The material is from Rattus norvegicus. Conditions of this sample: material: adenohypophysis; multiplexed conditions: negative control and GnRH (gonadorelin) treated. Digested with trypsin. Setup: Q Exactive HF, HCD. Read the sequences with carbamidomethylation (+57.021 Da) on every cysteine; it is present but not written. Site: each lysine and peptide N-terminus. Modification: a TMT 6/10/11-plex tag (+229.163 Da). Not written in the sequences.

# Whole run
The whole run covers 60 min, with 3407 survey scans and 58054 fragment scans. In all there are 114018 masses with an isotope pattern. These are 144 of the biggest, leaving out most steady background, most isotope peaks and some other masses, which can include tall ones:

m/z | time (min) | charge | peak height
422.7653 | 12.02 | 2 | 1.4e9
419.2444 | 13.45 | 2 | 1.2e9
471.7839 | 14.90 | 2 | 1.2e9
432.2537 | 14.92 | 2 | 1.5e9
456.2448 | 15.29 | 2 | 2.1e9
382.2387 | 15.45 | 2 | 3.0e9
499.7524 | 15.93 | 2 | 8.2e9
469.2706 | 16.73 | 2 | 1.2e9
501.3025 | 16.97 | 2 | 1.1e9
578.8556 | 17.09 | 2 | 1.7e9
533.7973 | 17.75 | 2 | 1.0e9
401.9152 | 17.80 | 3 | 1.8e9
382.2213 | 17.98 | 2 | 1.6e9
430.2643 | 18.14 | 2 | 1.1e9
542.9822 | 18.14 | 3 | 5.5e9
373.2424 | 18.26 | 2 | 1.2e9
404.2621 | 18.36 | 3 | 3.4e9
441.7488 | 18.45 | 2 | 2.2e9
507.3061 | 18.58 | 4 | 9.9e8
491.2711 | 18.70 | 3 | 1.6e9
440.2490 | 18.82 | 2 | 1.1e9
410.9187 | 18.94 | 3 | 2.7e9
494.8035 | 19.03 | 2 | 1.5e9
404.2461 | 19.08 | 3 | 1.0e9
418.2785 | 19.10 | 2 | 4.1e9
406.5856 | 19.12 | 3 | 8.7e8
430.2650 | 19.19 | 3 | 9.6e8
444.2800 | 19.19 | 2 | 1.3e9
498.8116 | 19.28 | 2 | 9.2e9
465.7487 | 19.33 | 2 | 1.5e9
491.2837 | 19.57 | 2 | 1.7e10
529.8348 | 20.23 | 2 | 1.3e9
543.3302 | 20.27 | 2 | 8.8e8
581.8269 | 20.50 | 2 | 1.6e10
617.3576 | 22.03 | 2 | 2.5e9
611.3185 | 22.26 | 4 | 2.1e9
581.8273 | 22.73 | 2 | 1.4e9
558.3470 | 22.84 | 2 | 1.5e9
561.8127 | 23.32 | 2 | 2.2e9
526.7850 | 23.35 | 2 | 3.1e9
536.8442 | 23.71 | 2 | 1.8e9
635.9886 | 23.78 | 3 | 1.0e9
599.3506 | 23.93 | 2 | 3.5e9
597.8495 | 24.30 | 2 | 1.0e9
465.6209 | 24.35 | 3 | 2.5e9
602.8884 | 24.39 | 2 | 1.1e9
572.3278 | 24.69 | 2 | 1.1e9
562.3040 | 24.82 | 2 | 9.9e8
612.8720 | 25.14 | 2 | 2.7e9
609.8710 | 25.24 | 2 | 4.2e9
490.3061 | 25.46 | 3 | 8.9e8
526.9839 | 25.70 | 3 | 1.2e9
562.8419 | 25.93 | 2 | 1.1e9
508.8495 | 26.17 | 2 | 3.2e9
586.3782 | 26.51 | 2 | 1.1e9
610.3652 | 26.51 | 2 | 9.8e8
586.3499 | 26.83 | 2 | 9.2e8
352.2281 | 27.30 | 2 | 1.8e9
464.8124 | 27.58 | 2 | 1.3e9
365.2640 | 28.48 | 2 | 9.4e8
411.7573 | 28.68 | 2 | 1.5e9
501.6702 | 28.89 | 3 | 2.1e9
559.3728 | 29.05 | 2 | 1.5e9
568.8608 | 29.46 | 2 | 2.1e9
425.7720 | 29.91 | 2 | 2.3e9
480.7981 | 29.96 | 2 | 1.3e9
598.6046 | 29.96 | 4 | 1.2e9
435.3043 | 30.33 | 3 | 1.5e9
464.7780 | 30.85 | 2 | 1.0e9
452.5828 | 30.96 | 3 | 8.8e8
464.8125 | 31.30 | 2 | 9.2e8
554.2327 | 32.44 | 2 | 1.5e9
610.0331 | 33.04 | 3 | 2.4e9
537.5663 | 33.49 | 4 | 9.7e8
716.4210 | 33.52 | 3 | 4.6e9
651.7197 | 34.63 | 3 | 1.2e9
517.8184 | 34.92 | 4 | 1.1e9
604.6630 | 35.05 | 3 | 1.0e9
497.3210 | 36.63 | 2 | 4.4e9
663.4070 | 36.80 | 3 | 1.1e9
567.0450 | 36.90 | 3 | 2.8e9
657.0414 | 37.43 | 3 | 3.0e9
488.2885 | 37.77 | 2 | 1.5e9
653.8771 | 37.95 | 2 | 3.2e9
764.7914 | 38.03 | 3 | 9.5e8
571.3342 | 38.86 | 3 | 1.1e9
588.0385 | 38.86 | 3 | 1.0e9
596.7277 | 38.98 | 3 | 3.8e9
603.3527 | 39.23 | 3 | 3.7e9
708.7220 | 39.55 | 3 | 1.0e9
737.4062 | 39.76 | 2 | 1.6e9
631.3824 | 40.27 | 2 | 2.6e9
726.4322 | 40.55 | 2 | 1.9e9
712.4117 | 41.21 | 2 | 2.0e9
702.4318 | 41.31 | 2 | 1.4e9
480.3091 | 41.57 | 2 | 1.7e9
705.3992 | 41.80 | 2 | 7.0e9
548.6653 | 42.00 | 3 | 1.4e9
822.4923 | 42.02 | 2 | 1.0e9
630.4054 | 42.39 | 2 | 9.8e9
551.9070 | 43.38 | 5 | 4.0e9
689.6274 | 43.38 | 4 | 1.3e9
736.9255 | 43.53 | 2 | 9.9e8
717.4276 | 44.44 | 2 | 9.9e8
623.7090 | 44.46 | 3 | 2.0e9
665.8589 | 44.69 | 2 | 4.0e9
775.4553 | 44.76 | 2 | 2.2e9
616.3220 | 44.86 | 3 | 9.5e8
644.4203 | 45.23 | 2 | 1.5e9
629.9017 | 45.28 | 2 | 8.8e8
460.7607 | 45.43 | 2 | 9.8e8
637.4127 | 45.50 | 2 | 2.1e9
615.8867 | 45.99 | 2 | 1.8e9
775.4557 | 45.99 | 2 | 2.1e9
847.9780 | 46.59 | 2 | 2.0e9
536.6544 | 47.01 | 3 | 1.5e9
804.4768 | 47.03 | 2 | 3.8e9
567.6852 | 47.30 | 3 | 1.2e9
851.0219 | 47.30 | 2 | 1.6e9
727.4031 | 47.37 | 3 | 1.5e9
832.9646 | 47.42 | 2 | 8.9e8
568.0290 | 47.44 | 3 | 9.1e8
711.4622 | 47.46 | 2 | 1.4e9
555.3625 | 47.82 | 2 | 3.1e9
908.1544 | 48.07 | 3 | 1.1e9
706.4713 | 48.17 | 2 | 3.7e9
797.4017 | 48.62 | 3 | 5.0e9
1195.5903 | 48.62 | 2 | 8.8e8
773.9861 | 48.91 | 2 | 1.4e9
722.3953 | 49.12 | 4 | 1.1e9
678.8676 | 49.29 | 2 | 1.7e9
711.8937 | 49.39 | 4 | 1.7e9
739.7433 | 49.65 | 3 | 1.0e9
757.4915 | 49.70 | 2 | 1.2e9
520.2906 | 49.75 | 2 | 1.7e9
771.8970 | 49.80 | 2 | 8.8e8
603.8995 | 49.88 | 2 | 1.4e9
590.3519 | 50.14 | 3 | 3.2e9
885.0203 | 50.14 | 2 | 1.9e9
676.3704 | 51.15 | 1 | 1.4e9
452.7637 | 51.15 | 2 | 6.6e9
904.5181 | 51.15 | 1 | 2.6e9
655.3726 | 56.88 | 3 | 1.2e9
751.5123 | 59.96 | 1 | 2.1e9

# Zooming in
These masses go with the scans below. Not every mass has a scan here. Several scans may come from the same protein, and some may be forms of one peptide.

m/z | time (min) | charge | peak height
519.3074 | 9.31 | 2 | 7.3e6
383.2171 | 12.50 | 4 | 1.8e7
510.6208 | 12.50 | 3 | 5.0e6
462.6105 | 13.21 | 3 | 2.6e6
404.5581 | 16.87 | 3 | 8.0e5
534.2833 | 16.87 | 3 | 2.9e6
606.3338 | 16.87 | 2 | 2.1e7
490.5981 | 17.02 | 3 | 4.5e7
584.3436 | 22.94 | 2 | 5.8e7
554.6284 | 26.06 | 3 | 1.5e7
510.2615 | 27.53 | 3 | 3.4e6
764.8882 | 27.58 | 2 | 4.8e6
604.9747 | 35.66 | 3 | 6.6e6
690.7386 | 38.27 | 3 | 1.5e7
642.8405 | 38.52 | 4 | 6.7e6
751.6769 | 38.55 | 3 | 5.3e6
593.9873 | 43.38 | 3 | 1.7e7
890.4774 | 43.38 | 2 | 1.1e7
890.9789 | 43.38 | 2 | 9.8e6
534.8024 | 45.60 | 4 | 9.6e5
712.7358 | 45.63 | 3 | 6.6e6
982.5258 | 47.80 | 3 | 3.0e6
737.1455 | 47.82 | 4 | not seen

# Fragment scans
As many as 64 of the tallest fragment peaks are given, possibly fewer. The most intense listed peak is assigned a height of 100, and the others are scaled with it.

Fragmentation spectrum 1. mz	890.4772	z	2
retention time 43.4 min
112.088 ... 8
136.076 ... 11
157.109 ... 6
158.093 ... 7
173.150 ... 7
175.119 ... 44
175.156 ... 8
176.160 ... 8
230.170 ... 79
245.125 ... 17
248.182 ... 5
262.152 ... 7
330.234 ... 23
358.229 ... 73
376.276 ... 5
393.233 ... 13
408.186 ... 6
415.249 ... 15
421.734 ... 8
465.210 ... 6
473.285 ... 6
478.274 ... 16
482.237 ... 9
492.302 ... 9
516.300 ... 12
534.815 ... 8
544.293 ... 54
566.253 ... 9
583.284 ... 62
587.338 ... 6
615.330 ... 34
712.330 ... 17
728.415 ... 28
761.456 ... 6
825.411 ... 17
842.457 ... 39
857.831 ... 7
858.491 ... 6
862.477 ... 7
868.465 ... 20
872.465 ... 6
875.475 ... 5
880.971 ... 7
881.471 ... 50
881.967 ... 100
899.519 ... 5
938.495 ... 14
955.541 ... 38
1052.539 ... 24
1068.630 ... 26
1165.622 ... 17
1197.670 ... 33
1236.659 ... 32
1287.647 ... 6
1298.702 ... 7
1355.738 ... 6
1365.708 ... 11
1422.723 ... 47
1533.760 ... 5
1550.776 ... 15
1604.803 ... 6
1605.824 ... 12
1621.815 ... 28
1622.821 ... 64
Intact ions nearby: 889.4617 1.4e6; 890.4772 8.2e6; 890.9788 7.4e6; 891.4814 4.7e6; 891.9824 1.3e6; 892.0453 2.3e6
Assignment: QGEALNLLETGYSR (very strong)
From: Extracellular matrix protein 1 (Ecm1, Q62894)
Explained peaks: 881.97 parent-NH3 2+, 230.17 whole tag, 358.23 b1, 583.28 y5, 544.29 b3, 881.47 parent-H2O 2+, 1422.72 y13, 175.12 y1, 842.46 b6, 955.54 b7, 615.33 b4, 1197.67 b9, 1236.66 y11, 728.42 b5, 1068.63 b8, 1052.54 y9, 330.23 a1, 245.13 y2-NH3, 825.41 y7, 1165.62 y10, 712.33 y6, 415.25 b2, 938.50 y8, 1605.82 b13, 516.30 a3, 136.08 Y immonium, 1365.71 y12, 482.24 y4, 566.25 y5-NH3, 112.09 R-NH3 immonium, 262.15 y2, 158.09 y1-NH3, 408.19 y3-NH3, 1355.74 b11, 465.21 y4-NH3, 157.11 y1-H2O, 587.34 a4

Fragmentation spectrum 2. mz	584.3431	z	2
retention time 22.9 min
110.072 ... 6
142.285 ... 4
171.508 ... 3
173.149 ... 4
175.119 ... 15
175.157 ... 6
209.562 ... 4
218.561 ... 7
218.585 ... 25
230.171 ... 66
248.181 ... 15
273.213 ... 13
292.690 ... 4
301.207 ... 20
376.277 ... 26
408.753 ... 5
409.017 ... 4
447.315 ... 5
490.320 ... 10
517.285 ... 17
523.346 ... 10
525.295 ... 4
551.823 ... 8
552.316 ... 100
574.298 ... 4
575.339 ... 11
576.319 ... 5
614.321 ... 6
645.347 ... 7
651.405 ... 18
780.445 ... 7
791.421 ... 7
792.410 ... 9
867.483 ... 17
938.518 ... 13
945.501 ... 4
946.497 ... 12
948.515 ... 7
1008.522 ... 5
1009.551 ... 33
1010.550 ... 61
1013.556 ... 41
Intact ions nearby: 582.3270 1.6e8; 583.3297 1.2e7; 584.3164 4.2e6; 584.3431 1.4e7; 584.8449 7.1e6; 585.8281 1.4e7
Assignment: ASEGAFK (very strong)
From: Extracellular matrix protein 1 (Ecm1, Q62894)
Explained peaks: 230.17 whole tag, 376.28 y1, 301.21 b1, 651.41 y4, 867.48 y6, 517.29 b3, 273.21 a1, 575.34 parent-H2O 2+, 523.35 y2, 792.41 b6, 645.35 b5, 780.45 y5, 574.30 b4

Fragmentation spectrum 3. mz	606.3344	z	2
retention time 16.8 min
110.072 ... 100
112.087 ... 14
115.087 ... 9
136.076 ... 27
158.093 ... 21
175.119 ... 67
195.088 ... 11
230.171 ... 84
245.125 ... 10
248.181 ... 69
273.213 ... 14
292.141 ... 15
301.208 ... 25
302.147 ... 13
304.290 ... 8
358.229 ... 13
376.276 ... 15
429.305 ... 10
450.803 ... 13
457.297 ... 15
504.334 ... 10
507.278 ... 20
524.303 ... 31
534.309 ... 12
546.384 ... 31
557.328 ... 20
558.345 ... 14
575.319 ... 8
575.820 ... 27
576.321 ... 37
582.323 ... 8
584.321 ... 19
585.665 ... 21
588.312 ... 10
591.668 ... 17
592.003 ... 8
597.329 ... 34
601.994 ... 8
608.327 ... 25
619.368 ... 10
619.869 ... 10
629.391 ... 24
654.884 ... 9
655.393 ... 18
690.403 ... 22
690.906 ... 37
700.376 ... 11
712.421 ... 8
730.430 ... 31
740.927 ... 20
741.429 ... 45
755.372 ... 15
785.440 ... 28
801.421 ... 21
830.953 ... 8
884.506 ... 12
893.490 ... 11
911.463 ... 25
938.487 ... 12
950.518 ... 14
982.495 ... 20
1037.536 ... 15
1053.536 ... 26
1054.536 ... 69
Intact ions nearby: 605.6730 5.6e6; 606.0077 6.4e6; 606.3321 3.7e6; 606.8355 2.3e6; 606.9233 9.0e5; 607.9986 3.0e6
Assignment: AGVTATYGSR (very strong)
From: Isoform 2 of Plakophilin-2 (Pkp2, F1M7L9-2) (or a close relative)
Explained peaks: 230.17 whole tag, 175.12 y1, 597.33 parent-H2O 2+, 730.43 b6, 136.08 Y immonium, 301.21 b1, 911.46 y9, 629.39 b5, 158.09 y1-NH3, 1037.54 b9, 755.37 y7, 457.30 b3, 292.14 y5 2+, 558.35 b4, 112.09 R-NH3 immonium, 950.52 b8, 273.21 a1, 358.23 b2, 302.15 y3-NH3, 893.49 b7, 245.13 y2-NH3, 429.31 a3, 712.42 b6-H2O

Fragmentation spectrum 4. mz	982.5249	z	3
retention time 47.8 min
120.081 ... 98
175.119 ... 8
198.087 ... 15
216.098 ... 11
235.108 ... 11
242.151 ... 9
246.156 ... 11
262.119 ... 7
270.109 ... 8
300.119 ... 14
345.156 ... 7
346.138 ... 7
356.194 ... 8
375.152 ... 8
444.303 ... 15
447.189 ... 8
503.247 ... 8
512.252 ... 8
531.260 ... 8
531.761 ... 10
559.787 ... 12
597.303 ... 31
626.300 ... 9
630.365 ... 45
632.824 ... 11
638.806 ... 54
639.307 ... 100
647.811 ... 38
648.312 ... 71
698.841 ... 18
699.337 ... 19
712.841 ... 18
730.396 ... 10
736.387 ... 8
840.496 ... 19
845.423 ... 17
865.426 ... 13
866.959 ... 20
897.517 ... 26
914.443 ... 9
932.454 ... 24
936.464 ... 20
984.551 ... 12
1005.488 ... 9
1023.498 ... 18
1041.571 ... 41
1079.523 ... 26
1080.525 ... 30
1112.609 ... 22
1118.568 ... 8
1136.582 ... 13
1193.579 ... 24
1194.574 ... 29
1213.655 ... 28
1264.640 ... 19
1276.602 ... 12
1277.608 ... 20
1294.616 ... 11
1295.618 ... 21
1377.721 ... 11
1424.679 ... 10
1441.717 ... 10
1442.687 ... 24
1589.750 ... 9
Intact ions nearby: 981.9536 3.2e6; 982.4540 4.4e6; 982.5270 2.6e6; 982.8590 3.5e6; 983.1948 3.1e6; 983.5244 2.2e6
Assignment: NYTQEASLGALQNLTAGSGPIPTSVAR (very strong)
From: Isoform 2 of Plakophilin-2 (Pkp2, F1M7L9-2) (or a close relative)
Explained peaks: 630.37 y6, 1041.57 y11, 1213.66 y13, 897.52 y9, 1112.61 y12, 936.46 b6, 1264.64 b10, 840.50 y8, 1023.50 b7, 198.09 AGS-H2O internal, 1136.58 b8, 865.43 b5, 984.55 y10, 216.10 AGS internal, 1377.72 b11, 246.16 y2, 242.15 LGA internal, 1005.49 b7-H2O, 175.12 y1, 356.19 LQN internal, 1118.57 b8-H2O, 736.39 b4

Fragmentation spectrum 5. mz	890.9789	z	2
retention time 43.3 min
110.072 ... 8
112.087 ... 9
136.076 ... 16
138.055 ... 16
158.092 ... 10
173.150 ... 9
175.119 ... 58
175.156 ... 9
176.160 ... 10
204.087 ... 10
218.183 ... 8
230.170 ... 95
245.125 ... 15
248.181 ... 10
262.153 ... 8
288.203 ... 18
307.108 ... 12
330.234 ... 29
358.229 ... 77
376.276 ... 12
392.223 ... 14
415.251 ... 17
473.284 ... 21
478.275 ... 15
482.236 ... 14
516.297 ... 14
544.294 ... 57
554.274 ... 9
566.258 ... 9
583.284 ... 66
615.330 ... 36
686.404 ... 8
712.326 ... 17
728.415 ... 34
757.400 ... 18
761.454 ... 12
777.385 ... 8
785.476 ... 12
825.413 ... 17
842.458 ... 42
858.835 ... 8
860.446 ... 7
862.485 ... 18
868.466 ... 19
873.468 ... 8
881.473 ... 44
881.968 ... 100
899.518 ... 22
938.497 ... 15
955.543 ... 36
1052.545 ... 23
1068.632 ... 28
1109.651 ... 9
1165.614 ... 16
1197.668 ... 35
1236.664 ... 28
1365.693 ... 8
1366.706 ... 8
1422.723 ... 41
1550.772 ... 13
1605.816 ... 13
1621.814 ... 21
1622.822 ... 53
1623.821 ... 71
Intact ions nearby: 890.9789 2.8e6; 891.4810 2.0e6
Assignment: QGEALNLLETGYSR isolated at M+1 (very strong)
From: Extracellular matrix protein 1 (Ecm1, Q62894)
Explained peaks: 881.97 parent-NH3 2+, 230.17 whole tag, 358.23 b1, 583.28 y5, 175.12 y1, 544.29 b3, 881.47 parent-H2O 2+, 842.46 b6, 1422.72 y13, 615.33 b4, 955.54 b7, 1197.67 b9, 728.42 b5, 330.23 a1, 1068.63 b8, 1236.66 y11, 1052.55 y9, 415.25 b2, 712.33 y6, 825.41 y7, 136.08 Y immonium, 1165.61 y10, 245.13 y2-NH3, 938.50 y8, 482.24 y4, 516.30 a3, 158.09 y1-NH3, 566.26 y5-NH3, 112.09 R-NH3 immonium, 1366.71 y12 isotope, 1365.69 y12, 262.15 y2

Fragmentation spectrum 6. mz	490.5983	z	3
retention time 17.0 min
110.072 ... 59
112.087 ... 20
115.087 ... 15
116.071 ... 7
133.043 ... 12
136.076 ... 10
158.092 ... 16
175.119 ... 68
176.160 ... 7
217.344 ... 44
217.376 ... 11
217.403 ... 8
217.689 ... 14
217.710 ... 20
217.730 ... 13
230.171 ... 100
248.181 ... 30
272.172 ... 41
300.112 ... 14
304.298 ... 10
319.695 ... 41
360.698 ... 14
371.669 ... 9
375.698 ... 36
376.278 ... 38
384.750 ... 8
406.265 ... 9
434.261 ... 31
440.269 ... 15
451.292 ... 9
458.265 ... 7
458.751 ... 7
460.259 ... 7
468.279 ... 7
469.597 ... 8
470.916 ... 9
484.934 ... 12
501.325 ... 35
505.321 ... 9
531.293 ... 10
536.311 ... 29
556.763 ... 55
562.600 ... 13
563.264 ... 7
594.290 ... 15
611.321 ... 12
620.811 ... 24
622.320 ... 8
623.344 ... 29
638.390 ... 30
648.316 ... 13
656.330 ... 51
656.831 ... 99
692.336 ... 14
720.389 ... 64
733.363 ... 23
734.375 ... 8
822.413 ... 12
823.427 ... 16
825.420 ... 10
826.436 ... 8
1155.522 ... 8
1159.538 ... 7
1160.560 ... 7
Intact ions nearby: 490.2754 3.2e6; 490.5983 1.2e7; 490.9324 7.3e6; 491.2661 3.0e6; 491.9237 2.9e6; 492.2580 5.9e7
Assignment: GFCRPSCK (very strong)
From: DEFB24 (Defb24, Q32ZG8)
Explained peaks: 230.17 whole tag, 720.39 y4, 376.28 y1, 375.70 b4 2+, 434.26 b2, 536.31 y2, 623.34 y3, 733.36 b4-NH3, 112.09 R-NH3 immonium, 594.29 b3, 360.70 y4 2+, 133.04 C(cam) immonium, 406.27 a2

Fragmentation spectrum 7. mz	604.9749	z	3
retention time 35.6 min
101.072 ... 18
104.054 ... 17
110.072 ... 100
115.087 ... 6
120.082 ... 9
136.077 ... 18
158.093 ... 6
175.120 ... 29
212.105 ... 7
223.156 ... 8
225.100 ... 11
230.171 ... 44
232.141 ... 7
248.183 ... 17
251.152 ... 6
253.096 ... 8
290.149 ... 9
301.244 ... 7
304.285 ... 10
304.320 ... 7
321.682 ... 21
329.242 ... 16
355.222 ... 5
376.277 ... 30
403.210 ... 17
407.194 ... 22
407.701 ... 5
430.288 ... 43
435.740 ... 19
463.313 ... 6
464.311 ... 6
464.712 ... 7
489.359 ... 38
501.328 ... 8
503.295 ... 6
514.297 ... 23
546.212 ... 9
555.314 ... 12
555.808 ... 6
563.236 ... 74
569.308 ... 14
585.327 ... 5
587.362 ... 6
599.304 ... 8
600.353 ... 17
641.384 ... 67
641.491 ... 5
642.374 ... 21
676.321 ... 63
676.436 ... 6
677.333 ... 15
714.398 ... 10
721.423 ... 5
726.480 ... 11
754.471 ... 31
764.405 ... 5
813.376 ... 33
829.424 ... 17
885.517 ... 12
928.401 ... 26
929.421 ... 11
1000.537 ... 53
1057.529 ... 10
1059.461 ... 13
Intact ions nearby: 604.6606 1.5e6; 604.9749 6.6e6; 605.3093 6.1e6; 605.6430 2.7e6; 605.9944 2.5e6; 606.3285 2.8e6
Assignment: VTPNLMDHLCGNGR (very strong)
From: Extracellular matrix protein 1 (Ecm1, Q62894)
Explained peaks: 110.07 H immonium, 563.24 y5, 641.38 b4, 676.32 y6, 1000.54 b7, 230.17 whole tag, 430.29 b2, 813.38 y7, 754.47 b5, 175.12 y1, 928.40 y8, 407.19 y7 2+, 403.21 y4, 104.05 M immonium, 329.24 b1, 569.31 b8 2+, 1059.46 y9, 885.52 b6, 225.10 DH-CO internal, 546.21 y5-NH3, 253.10 DH internal, 599.30 parent-NH3 3+, 223.16 HL-CO internal, 232.14 y2, 212.11 PN internal, 301.24 a1, 464.71 y8 2+, 251.15 HL internal, 158.09 y1-NH3

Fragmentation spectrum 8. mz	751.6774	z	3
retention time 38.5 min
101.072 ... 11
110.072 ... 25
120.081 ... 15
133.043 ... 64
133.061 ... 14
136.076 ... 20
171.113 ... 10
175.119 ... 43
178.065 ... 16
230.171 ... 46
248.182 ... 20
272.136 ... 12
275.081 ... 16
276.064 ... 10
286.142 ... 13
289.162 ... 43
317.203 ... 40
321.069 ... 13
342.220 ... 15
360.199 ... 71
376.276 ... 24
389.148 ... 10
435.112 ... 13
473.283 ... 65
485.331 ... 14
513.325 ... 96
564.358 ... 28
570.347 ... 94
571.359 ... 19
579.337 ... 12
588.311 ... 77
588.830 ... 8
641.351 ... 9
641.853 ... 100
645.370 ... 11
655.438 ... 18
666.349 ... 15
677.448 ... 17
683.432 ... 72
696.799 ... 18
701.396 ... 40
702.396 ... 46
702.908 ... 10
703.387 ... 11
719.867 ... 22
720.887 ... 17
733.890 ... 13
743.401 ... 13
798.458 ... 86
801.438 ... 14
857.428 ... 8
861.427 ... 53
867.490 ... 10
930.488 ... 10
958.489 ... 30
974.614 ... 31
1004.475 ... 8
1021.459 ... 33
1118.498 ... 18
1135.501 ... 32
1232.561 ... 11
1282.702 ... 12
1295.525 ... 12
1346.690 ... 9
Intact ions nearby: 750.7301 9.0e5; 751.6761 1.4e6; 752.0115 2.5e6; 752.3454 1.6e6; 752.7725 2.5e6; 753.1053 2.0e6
Assignment: SPVGLDCCNCCLDLANR (very strong)
From: RCG26937 (rCG_26937, A6HLR5)
Explained peaks: 513.33 b3, 570.35 b4, 798.46 b6, 588.31 y5, 683.43 b5, 360.20 y3, 473.28 y4, 133.04 C(cam) immonium, 861.43 y7, 230.17 whole tag, 175.12 y1, 289.16 y2, 701.40 y6, 317.20 b1, 1021.46 y8, 1135.50 y9, 958.49 b7, 655.44 a5, 275.08 CN internal, 485.33 a3, 286.14 y5-NH3 2+, 435.11 CCN internal, 321.07 CC internal, 272.14 y2-NH3, 1295.53 y10, 1232.56 b9, 389.15 LDC internal, 930.49 a7, 276.06 DC internal, 171.11 GL internal

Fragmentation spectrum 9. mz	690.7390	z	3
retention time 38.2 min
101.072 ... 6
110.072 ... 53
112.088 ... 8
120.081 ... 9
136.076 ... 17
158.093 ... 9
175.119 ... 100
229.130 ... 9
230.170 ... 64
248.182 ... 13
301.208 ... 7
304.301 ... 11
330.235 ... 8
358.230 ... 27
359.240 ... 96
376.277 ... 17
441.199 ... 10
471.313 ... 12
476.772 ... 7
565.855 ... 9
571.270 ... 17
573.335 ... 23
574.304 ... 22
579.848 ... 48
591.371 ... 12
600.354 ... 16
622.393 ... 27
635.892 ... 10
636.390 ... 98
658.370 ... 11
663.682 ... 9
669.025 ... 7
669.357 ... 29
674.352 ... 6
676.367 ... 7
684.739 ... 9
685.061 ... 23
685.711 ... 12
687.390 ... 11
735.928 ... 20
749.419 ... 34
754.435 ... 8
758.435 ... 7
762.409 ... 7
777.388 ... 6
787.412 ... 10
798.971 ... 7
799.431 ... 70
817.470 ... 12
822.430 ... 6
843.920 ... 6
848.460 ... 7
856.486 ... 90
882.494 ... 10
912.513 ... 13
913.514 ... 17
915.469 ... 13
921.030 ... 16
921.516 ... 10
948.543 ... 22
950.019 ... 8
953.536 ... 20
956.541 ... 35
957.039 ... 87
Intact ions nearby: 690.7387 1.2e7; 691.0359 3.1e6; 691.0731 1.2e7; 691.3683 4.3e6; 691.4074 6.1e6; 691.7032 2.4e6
Assignment: QLESNKIPEVDLAR (very strong)
From: Prosaposin (Psap, A0ABZ3NN69)
Explained peaks: 175.12 y1, 636.39 b7 2+, 359.24 y3, 856.49 b11 2+, 799.43 y7, 230.17 whole tag, 579.85 b6 2+, 358.23 b1, 573.34 y5, 685.06 parent-NH3 3+, 948.54 b13 2+, 735.93 y11 2+, 600.35 b3, 912.51 y8, 471.31 b2, 687.39 b4, 441.20 PEVD internal, 229.13 y2-NH3, 684.74 parent-H2O 3+, 158.09 y1-NH3, 330.24 a1, 112.09 R-NH3 immonium, 798.97 b10 2+, 101.07 Q immonium

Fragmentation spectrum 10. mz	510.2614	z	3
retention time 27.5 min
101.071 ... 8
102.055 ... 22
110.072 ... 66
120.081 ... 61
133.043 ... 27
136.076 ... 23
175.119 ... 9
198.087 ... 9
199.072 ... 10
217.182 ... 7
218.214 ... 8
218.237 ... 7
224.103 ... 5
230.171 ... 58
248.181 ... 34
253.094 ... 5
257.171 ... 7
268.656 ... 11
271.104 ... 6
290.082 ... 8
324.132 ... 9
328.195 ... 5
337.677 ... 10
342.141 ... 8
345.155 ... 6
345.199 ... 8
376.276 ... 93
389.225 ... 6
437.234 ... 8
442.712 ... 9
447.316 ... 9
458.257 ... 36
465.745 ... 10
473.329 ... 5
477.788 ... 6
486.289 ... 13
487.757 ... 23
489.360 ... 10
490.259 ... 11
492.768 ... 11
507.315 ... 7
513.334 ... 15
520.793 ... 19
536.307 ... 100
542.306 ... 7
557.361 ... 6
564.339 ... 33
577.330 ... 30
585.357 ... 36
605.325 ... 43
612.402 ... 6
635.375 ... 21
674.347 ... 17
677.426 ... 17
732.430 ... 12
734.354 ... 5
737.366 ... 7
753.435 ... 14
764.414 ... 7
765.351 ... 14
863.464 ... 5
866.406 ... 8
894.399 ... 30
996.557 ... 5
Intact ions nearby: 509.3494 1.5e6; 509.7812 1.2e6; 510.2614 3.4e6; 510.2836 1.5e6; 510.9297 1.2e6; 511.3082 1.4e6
Assignment: NGGFCEVCK (very strong)
From: Prosaposin (Psap, A0ABZ3NN69)
Explained peaks: 536.31 y2, 376.28 y1, 120.08 F immonium, 230.17 whole tag, 605.33 b4, 458.26 b3, 577.33 a4, 894.40 b6, 133.04 C(cam) immonium, 102.06 E immonium, 635.38 y3, 765.35 b5, 268.66 y2 2+, 866.41 a6, 764.41 y4, 737.37 a5

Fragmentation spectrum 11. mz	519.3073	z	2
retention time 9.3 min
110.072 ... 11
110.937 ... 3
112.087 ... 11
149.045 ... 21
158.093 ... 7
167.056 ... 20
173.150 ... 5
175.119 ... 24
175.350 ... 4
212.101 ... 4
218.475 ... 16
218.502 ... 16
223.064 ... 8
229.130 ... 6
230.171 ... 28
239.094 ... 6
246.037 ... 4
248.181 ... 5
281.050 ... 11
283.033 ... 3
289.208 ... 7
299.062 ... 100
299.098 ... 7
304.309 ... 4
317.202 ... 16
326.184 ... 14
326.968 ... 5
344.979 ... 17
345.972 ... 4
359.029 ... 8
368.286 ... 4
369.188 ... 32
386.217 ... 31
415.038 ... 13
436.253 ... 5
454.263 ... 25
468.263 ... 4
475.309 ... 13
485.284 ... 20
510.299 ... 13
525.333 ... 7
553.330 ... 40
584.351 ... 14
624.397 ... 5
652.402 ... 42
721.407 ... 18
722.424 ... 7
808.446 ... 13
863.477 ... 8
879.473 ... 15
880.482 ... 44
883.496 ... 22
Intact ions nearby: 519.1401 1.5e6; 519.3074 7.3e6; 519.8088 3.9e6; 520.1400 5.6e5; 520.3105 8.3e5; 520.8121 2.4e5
Assignment: SHVVPGGR (very strong)
From: Isoform 2 of Plakophilin-2 (Pkp2, F1M7L9-2)
Explained peaks: 652.40 b4, 553.33 b3, 369.19 y4-NH3, 386.22 y4, 230.17 whole tag, 454.26 b2, 175.12 y1, 485.28 y5, 721.41 y7, 317.20 b1, 584.35 y6, 510.30 parent-H2O 2+, 110.07 H immonium, 112.09 R-NH3 immonium, 289.21 a1, 158.09 y1-NH3, 525.33 a3, 436.25 b2-H2O, 468.26 y5-NH3, 212.10 PGG internal

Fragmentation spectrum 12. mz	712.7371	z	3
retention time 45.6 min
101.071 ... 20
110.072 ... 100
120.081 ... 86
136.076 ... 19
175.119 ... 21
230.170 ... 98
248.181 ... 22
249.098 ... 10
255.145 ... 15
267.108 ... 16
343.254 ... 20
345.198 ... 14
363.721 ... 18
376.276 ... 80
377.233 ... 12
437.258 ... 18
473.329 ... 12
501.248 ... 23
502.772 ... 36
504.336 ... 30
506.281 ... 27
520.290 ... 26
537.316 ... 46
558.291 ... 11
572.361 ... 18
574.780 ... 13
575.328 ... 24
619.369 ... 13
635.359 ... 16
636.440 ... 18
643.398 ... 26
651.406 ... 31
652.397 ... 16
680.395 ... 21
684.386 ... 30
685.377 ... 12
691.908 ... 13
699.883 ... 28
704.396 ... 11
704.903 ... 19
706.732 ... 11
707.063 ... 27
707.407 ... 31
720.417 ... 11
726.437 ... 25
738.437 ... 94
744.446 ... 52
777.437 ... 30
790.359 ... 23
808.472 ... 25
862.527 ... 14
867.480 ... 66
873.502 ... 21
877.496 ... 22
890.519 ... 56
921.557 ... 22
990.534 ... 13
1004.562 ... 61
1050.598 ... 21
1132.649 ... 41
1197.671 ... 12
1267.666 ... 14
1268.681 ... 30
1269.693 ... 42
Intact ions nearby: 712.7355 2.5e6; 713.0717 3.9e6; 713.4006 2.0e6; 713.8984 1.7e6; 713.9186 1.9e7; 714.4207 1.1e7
Assignment: ISAAATFIQHESFQK (very strong)
From: Isoform 2 of Plakophilin-2 (Pkp2, F1M7L9-2) (or a close relative)
Explained peaks: 110.07 H immonium, 230.17 whole tag, 738.44 y4, 120.08 F immonium, 376.28 y1, 867.48 y5, 744.45 b6, 1132.65 b9, 502.77 y6 2+, 651.41 y3, 504.34 y2, 699.88 b11 2+, 707.06 parent-NH3 3+, 643.40 b5, 726.44 b6-H2O, 873.50 b7-H2O, 101.07 Q immonium, 343.25 b1, 572.36 b4, 635.36 b10 2+, 267.11 HE internal, 473.33 a3, 558.29 y7-NH3 2+, 720.42 y4-H2O, 706.73 parent-H2O 3+, 249.10 HE-H2O internal

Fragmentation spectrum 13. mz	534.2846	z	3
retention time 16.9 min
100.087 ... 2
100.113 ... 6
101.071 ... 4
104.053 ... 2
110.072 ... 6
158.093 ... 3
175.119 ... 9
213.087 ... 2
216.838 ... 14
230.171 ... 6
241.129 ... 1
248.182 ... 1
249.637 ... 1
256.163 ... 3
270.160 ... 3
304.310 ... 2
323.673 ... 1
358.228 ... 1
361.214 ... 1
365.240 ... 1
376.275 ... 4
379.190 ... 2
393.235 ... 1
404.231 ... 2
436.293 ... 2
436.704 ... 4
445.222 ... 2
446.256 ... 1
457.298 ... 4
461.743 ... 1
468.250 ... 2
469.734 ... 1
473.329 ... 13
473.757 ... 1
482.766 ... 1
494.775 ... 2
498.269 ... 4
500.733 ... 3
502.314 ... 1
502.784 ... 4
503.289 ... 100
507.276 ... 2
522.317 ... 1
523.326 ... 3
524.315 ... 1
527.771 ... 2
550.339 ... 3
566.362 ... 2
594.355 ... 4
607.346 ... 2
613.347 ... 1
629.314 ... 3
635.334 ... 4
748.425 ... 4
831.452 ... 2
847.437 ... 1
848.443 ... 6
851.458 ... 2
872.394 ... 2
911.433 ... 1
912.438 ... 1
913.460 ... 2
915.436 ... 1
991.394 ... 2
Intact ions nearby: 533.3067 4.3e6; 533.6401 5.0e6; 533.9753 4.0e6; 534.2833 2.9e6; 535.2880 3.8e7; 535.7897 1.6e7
Assignment: MHMQDQQPK (very strong)
From: Prosaposin (Psap, A0ABZ3NN69)
Explained peaks: 473.33 y2, 230.17 whole tag, 110.07 H immonium, 376.28 y1, 498.27 b2, 101.07 Q immonium, 436.70 b5 2+, 500.73 b6 2+, 629.31 b3, 104.05 M immonium, 872.39 b5, 379.19 b4 2+, 249.64 b2 2+, 361.21 b1

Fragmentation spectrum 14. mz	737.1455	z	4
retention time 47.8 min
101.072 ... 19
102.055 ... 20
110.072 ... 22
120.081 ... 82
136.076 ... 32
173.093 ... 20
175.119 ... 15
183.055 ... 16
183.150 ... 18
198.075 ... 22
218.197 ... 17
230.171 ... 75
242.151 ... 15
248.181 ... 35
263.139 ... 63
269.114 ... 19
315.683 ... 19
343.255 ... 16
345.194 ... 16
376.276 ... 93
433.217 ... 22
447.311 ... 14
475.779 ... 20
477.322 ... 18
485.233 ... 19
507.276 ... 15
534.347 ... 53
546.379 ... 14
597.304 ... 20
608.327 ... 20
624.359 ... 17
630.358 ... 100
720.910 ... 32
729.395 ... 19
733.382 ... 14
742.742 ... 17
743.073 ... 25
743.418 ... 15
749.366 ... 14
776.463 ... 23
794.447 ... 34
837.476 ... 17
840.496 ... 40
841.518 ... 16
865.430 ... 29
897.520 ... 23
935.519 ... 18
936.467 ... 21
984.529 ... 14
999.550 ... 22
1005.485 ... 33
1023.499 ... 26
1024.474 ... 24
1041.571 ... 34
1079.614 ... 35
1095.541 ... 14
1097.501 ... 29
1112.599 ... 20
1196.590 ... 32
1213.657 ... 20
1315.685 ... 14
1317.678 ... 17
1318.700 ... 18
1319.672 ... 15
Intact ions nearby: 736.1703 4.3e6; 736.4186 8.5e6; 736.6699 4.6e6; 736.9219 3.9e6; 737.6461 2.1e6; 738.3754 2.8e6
Same neutral mass as scan 4, at another charge and at about the same time. The peaks in common include that scan's b7, y1, y6, y8, y9, y11, y12 and y13.
Assignment: NYTQEASLGALQNLTAGSGPIPTSVAR (very strong)
From: Isoform 2 of Plakophilin-2 (Pkp2, F1M7L9-2) (or a close relative)
Explained peaks: 630.36 y6, 230.17 whole tag, 840.50 y8, 1041.57 y11, 1005.49 b7-H2O, 136.08 Y immonium, 865.43 b5, 1023.50 b7, 897.52 y9, 936.47 b6, 608.33 b3, 1112.60 y12, 1213.66 y13, 102.06 E immonium, 101.07 Q immonium, 315.68 y6 2+, 242.15 LGA internal, 175.12 y1, 507.28 b2

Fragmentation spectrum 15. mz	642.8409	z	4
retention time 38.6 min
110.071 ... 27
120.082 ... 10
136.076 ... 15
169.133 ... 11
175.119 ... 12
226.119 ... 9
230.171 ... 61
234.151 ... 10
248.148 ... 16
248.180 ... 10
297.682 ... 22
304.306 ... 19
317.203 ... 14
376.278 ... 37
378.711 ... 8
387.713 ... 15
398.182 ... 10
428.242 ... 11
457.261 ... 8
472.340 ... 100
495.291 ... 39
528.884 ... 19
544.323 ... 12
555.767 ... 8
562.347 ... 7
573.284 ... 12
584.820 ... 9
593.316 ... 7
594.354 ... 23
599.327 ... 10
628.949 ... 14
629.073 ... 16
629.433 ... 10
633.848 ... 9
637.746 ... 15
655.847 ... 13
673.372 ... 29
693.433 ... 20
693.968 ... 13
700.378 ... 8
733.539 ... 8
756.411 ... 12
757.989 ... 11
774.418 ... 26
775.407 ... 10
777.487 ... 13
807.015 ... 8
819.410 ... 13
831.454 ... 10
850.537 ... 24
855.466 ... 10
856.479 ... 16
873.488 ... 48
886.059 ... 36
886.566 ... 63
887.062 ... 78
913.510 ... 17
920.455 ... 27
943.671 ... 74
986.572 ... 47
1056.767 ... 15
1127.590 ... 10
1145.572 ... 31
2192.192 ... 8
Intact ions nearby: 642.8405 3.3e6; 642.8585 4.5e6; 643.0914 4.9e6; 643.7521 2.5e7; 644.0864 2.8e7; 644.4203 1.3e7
Assignment: QHVVYGPWNLPQTGYSHLSR (very strong)
From: Extracellular matrix protein 1 (Ecm1, Q62894)
Explained peaks: 230.17 whole tag, 495.29 b2, 1145.57 y10, 920.46 y8, 110.07 H immonium, 594.35 b3, 297.68 b3 2+, 913.51 b6, 248.15 b2 2+, 136.08 Y immonium, 655.85 b9 2+, 819.41 y7, 175.12 y1, 573.28 y10 2+, 599.33 y5, 398.18 PWN internal, 457.26 b6 2+
Likely also present: SVQETVLPIKK (3+), giving 376.28 y1, 673.37 b4, 733.54 y2, 774.42 b5, 873.49 b6, 943.67 y4, 986.57 b7

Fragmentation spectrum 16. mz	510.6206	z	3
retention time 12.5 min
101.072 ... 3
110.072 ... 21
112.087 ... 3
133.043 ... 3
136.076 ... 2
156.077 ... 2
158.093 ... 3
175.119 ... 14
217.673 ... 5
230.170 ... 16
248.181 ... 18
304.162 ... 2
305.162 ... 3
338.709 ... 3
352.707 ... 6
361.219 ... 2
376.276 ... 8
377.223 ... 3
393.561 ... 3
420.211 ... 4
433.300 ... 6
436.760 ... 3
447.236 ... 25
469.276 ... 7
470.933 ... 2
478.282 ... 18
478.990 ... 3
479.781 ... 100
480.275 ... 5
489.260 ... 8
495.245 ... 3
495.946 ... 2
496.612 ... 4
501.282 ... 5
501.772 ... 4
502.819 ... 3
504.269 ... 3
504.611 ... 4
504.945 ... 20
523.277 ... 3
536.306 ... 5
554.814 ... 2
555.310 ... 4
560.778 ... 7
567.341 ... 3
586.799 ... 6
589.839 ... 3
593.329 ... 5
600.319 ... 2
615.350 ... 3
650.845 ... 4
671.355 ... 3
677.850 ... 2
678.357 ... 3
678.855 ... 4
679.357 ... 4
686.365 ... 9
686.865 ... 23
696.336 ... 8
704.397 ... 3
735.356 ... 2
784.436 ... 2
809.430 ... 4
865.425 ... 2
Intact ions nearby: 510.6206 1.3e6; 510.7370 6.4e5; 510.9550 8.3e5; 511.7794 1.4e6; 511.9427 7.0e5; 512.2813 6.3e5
Assignment: TRPHLCCK (very strong)
From: Extracellular matrix protein 1 (Ecm1, Q62894)
Explained peaks: 110.07 H immonium, 504.95 parent-NH3 3+, 230.17 whole tag, 376.28 y1, 696.34 y3, 489.26 b6-NH3 2+, 352.71 b4-NH3 2+, 536.31 y2, 504.61 parent-H2O 3+, 112.09 R-NH3 immonium, 704.40 b4-NH3, 567.34 b3-NH3, 133.04 C(cam) immonium, 361.22 b4 2+, 600.32 y7 2+

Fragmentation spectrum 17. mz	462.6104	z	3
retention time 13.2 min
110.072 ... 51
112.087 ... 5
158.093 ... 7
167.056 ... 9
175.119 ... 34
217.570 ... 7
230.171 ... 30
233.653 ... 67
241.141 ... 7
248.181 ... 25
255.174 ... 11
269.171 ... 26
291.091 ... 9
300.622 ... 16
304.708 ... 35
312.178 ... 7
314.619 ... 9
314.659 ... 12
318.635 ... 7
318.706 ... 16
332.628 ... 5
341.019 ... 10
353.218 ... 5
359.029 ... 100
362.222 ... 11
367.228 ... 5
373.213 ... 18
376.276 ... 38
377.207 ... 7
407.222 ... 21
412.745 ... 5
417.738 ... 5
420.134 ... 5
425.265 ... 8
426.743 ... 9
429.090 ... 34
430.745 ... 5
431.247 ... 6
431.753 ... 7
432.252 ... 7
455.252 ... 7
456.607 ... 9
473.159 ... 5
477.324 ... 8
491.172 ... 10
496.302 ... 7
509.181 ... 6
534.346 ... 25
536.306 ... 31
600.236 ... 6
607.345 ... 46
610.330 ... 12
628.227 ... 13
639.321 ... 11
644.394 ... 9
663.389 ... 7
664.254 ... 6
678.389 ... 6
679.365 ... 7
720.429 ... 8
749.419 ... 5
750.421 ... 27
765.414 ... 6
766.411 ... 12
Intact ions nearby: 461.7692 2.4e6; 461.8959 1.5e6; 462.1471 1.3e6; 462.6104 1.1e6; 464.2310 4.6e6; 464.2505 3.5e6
Assignment: no reliable match

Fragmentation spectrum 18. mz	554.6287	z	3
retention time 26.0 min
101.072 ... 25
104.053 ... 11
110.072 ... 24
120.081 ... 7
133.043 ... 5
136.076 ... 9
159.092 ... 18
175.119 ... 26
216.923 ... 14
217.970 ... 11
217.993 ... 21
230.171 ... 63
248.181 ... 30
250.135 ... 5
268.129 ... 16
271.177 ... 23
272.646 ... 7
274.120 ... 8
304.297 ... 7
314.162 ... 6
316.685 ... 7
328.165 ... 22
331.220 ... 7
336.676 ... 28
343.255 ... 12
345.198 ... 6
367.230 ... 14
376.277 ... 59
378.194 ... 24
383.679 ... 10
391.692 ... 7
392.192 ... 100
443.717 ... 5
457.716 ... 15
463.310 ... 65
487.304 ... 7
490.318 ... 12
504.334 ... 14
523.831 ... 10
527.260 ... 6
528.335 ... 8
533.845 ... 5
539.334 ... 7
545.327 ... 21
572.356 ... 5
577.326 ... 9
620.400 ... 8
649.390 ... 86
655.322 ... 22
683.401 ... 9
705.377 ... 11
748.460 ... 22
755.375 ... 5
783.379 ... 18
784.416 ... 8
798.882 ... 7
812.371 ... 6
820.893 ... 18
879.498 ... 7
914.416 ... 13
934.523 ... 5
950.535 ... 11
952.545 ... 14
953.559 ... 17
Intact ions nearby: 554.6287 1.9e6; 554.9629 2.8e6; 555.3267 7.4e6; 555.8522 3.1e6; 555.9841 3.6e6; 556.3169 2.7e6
Assignment: HCQQMVWSK (very strong)
From: Prosaposin (Psap, A0ABZ3NN69)
Explained peaks: 392.19 b4 2+, 649.39 y3, 463.31 y2, 230.17 whole tag, 376.28 y1, 101.07 Q immonium, 110.07 H immonium, 655.32 b3, 748.46 y4, 328.17 b3 2+, 783.38 b4, 159.09 W immonium, 457.72 b5 2+, 367.23 b1, 914.42 b5, 104.05 M immonium, 383.68 b4-NH3 2+, 274.12 WS internal, 879.50 y5, 316.69 y3-NH3 2+, 527.26 b2, 133.04 C(cam) immonium

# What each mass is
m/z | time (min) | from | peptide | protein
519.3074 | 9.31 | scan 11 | SHVVPGGR | Pkp2
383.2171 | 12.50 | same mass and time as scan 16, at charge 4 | TRPHLCCK | Ecm1
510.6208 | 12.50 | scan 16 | TRPHLCCK | Ecm1
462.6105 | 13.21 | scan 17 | unknown | -
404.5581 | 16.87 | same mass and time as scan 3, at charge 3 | AGVTATYGSR | Pkp2 (or a close relative)
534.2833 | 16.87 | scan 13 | MHMQDQQPK | Psap
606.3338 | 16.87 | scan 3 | AGVTATYGSR | Pkp2 (or a close relative)
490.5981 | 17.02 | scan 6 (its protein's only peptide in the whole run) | GFCRPSCK | Defb24 (rests on one peptide)
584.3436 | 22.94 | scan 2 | ASEGAFK | Ecm1
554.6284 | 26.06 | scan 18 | HCQQMVWSK | Psap
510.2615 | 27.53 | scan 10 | NGGFCEVCK | Psap
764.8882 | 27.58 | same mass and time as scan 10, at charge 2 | NGGFCEVCK | Psap
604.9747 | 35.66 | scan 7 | VTPNLMDHLCGNGR | Ecm1
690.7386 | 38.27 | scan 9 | QLESNKIPEVDLAR | Psap
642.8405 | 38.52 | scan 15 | QHVVYGPWNLPQTGYSHLSR | Ecm1
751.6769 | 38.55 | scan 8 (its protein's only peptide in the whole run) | SPVGLDCCNCCLDLANR | RCG26937 (A6HLR5) (rests on one peptide)
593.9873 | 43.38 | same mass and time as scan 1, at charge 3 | QGEALNLLETGYSR | Ecm1
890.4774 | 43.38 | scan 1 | QGEALNLLETGYSR | Ecm1
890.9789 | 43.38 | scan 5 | QGEALNLLETGYSR isolated at M+1 | Ecm1
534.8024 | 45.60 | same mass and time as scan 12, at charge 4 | ISAAATFIQHESFQK | Pkp2 (or a close relative)
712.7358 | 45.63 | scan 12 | ISAAATFIQHESFQK | Pkp2 (or a close relative)
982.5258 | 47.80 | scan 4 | NYTQEASLGALQNLTAGSGPIPTSVAR | Pkp2 (or a close relative)
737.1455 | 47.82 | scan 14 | NYTQEASLGALQNLTAGSGPIPTSVAR | Pkp2 (or a close relative)

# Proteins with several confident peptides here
- Scans 1, 2, 5, 7, 15 and 16: 5 peptides of Extracellular matrix protein 1 (Ecm1, Q62894). These scans cover residues 20-26, 208-241, 275-282 and 439-452 of its 562 residues.
- Scans 3, 4, 11, 12 and 14: 4 peptides of Isoform 2 of Plakophilin-2 (Pkp2, F1M7L9-2). These scans cover residues 113-122, 172-179, 328-342 and 610-636 of its 795 residues. 3 of the peptides could also come from a close relative.
- Scans 9, 10, 13 and 18: 4 peptides of Prosaposin (Psap, A0ABZ3NN69). These scans cover residues 47-55, 152-165, 256-264 and 438-446 of its 557 residues.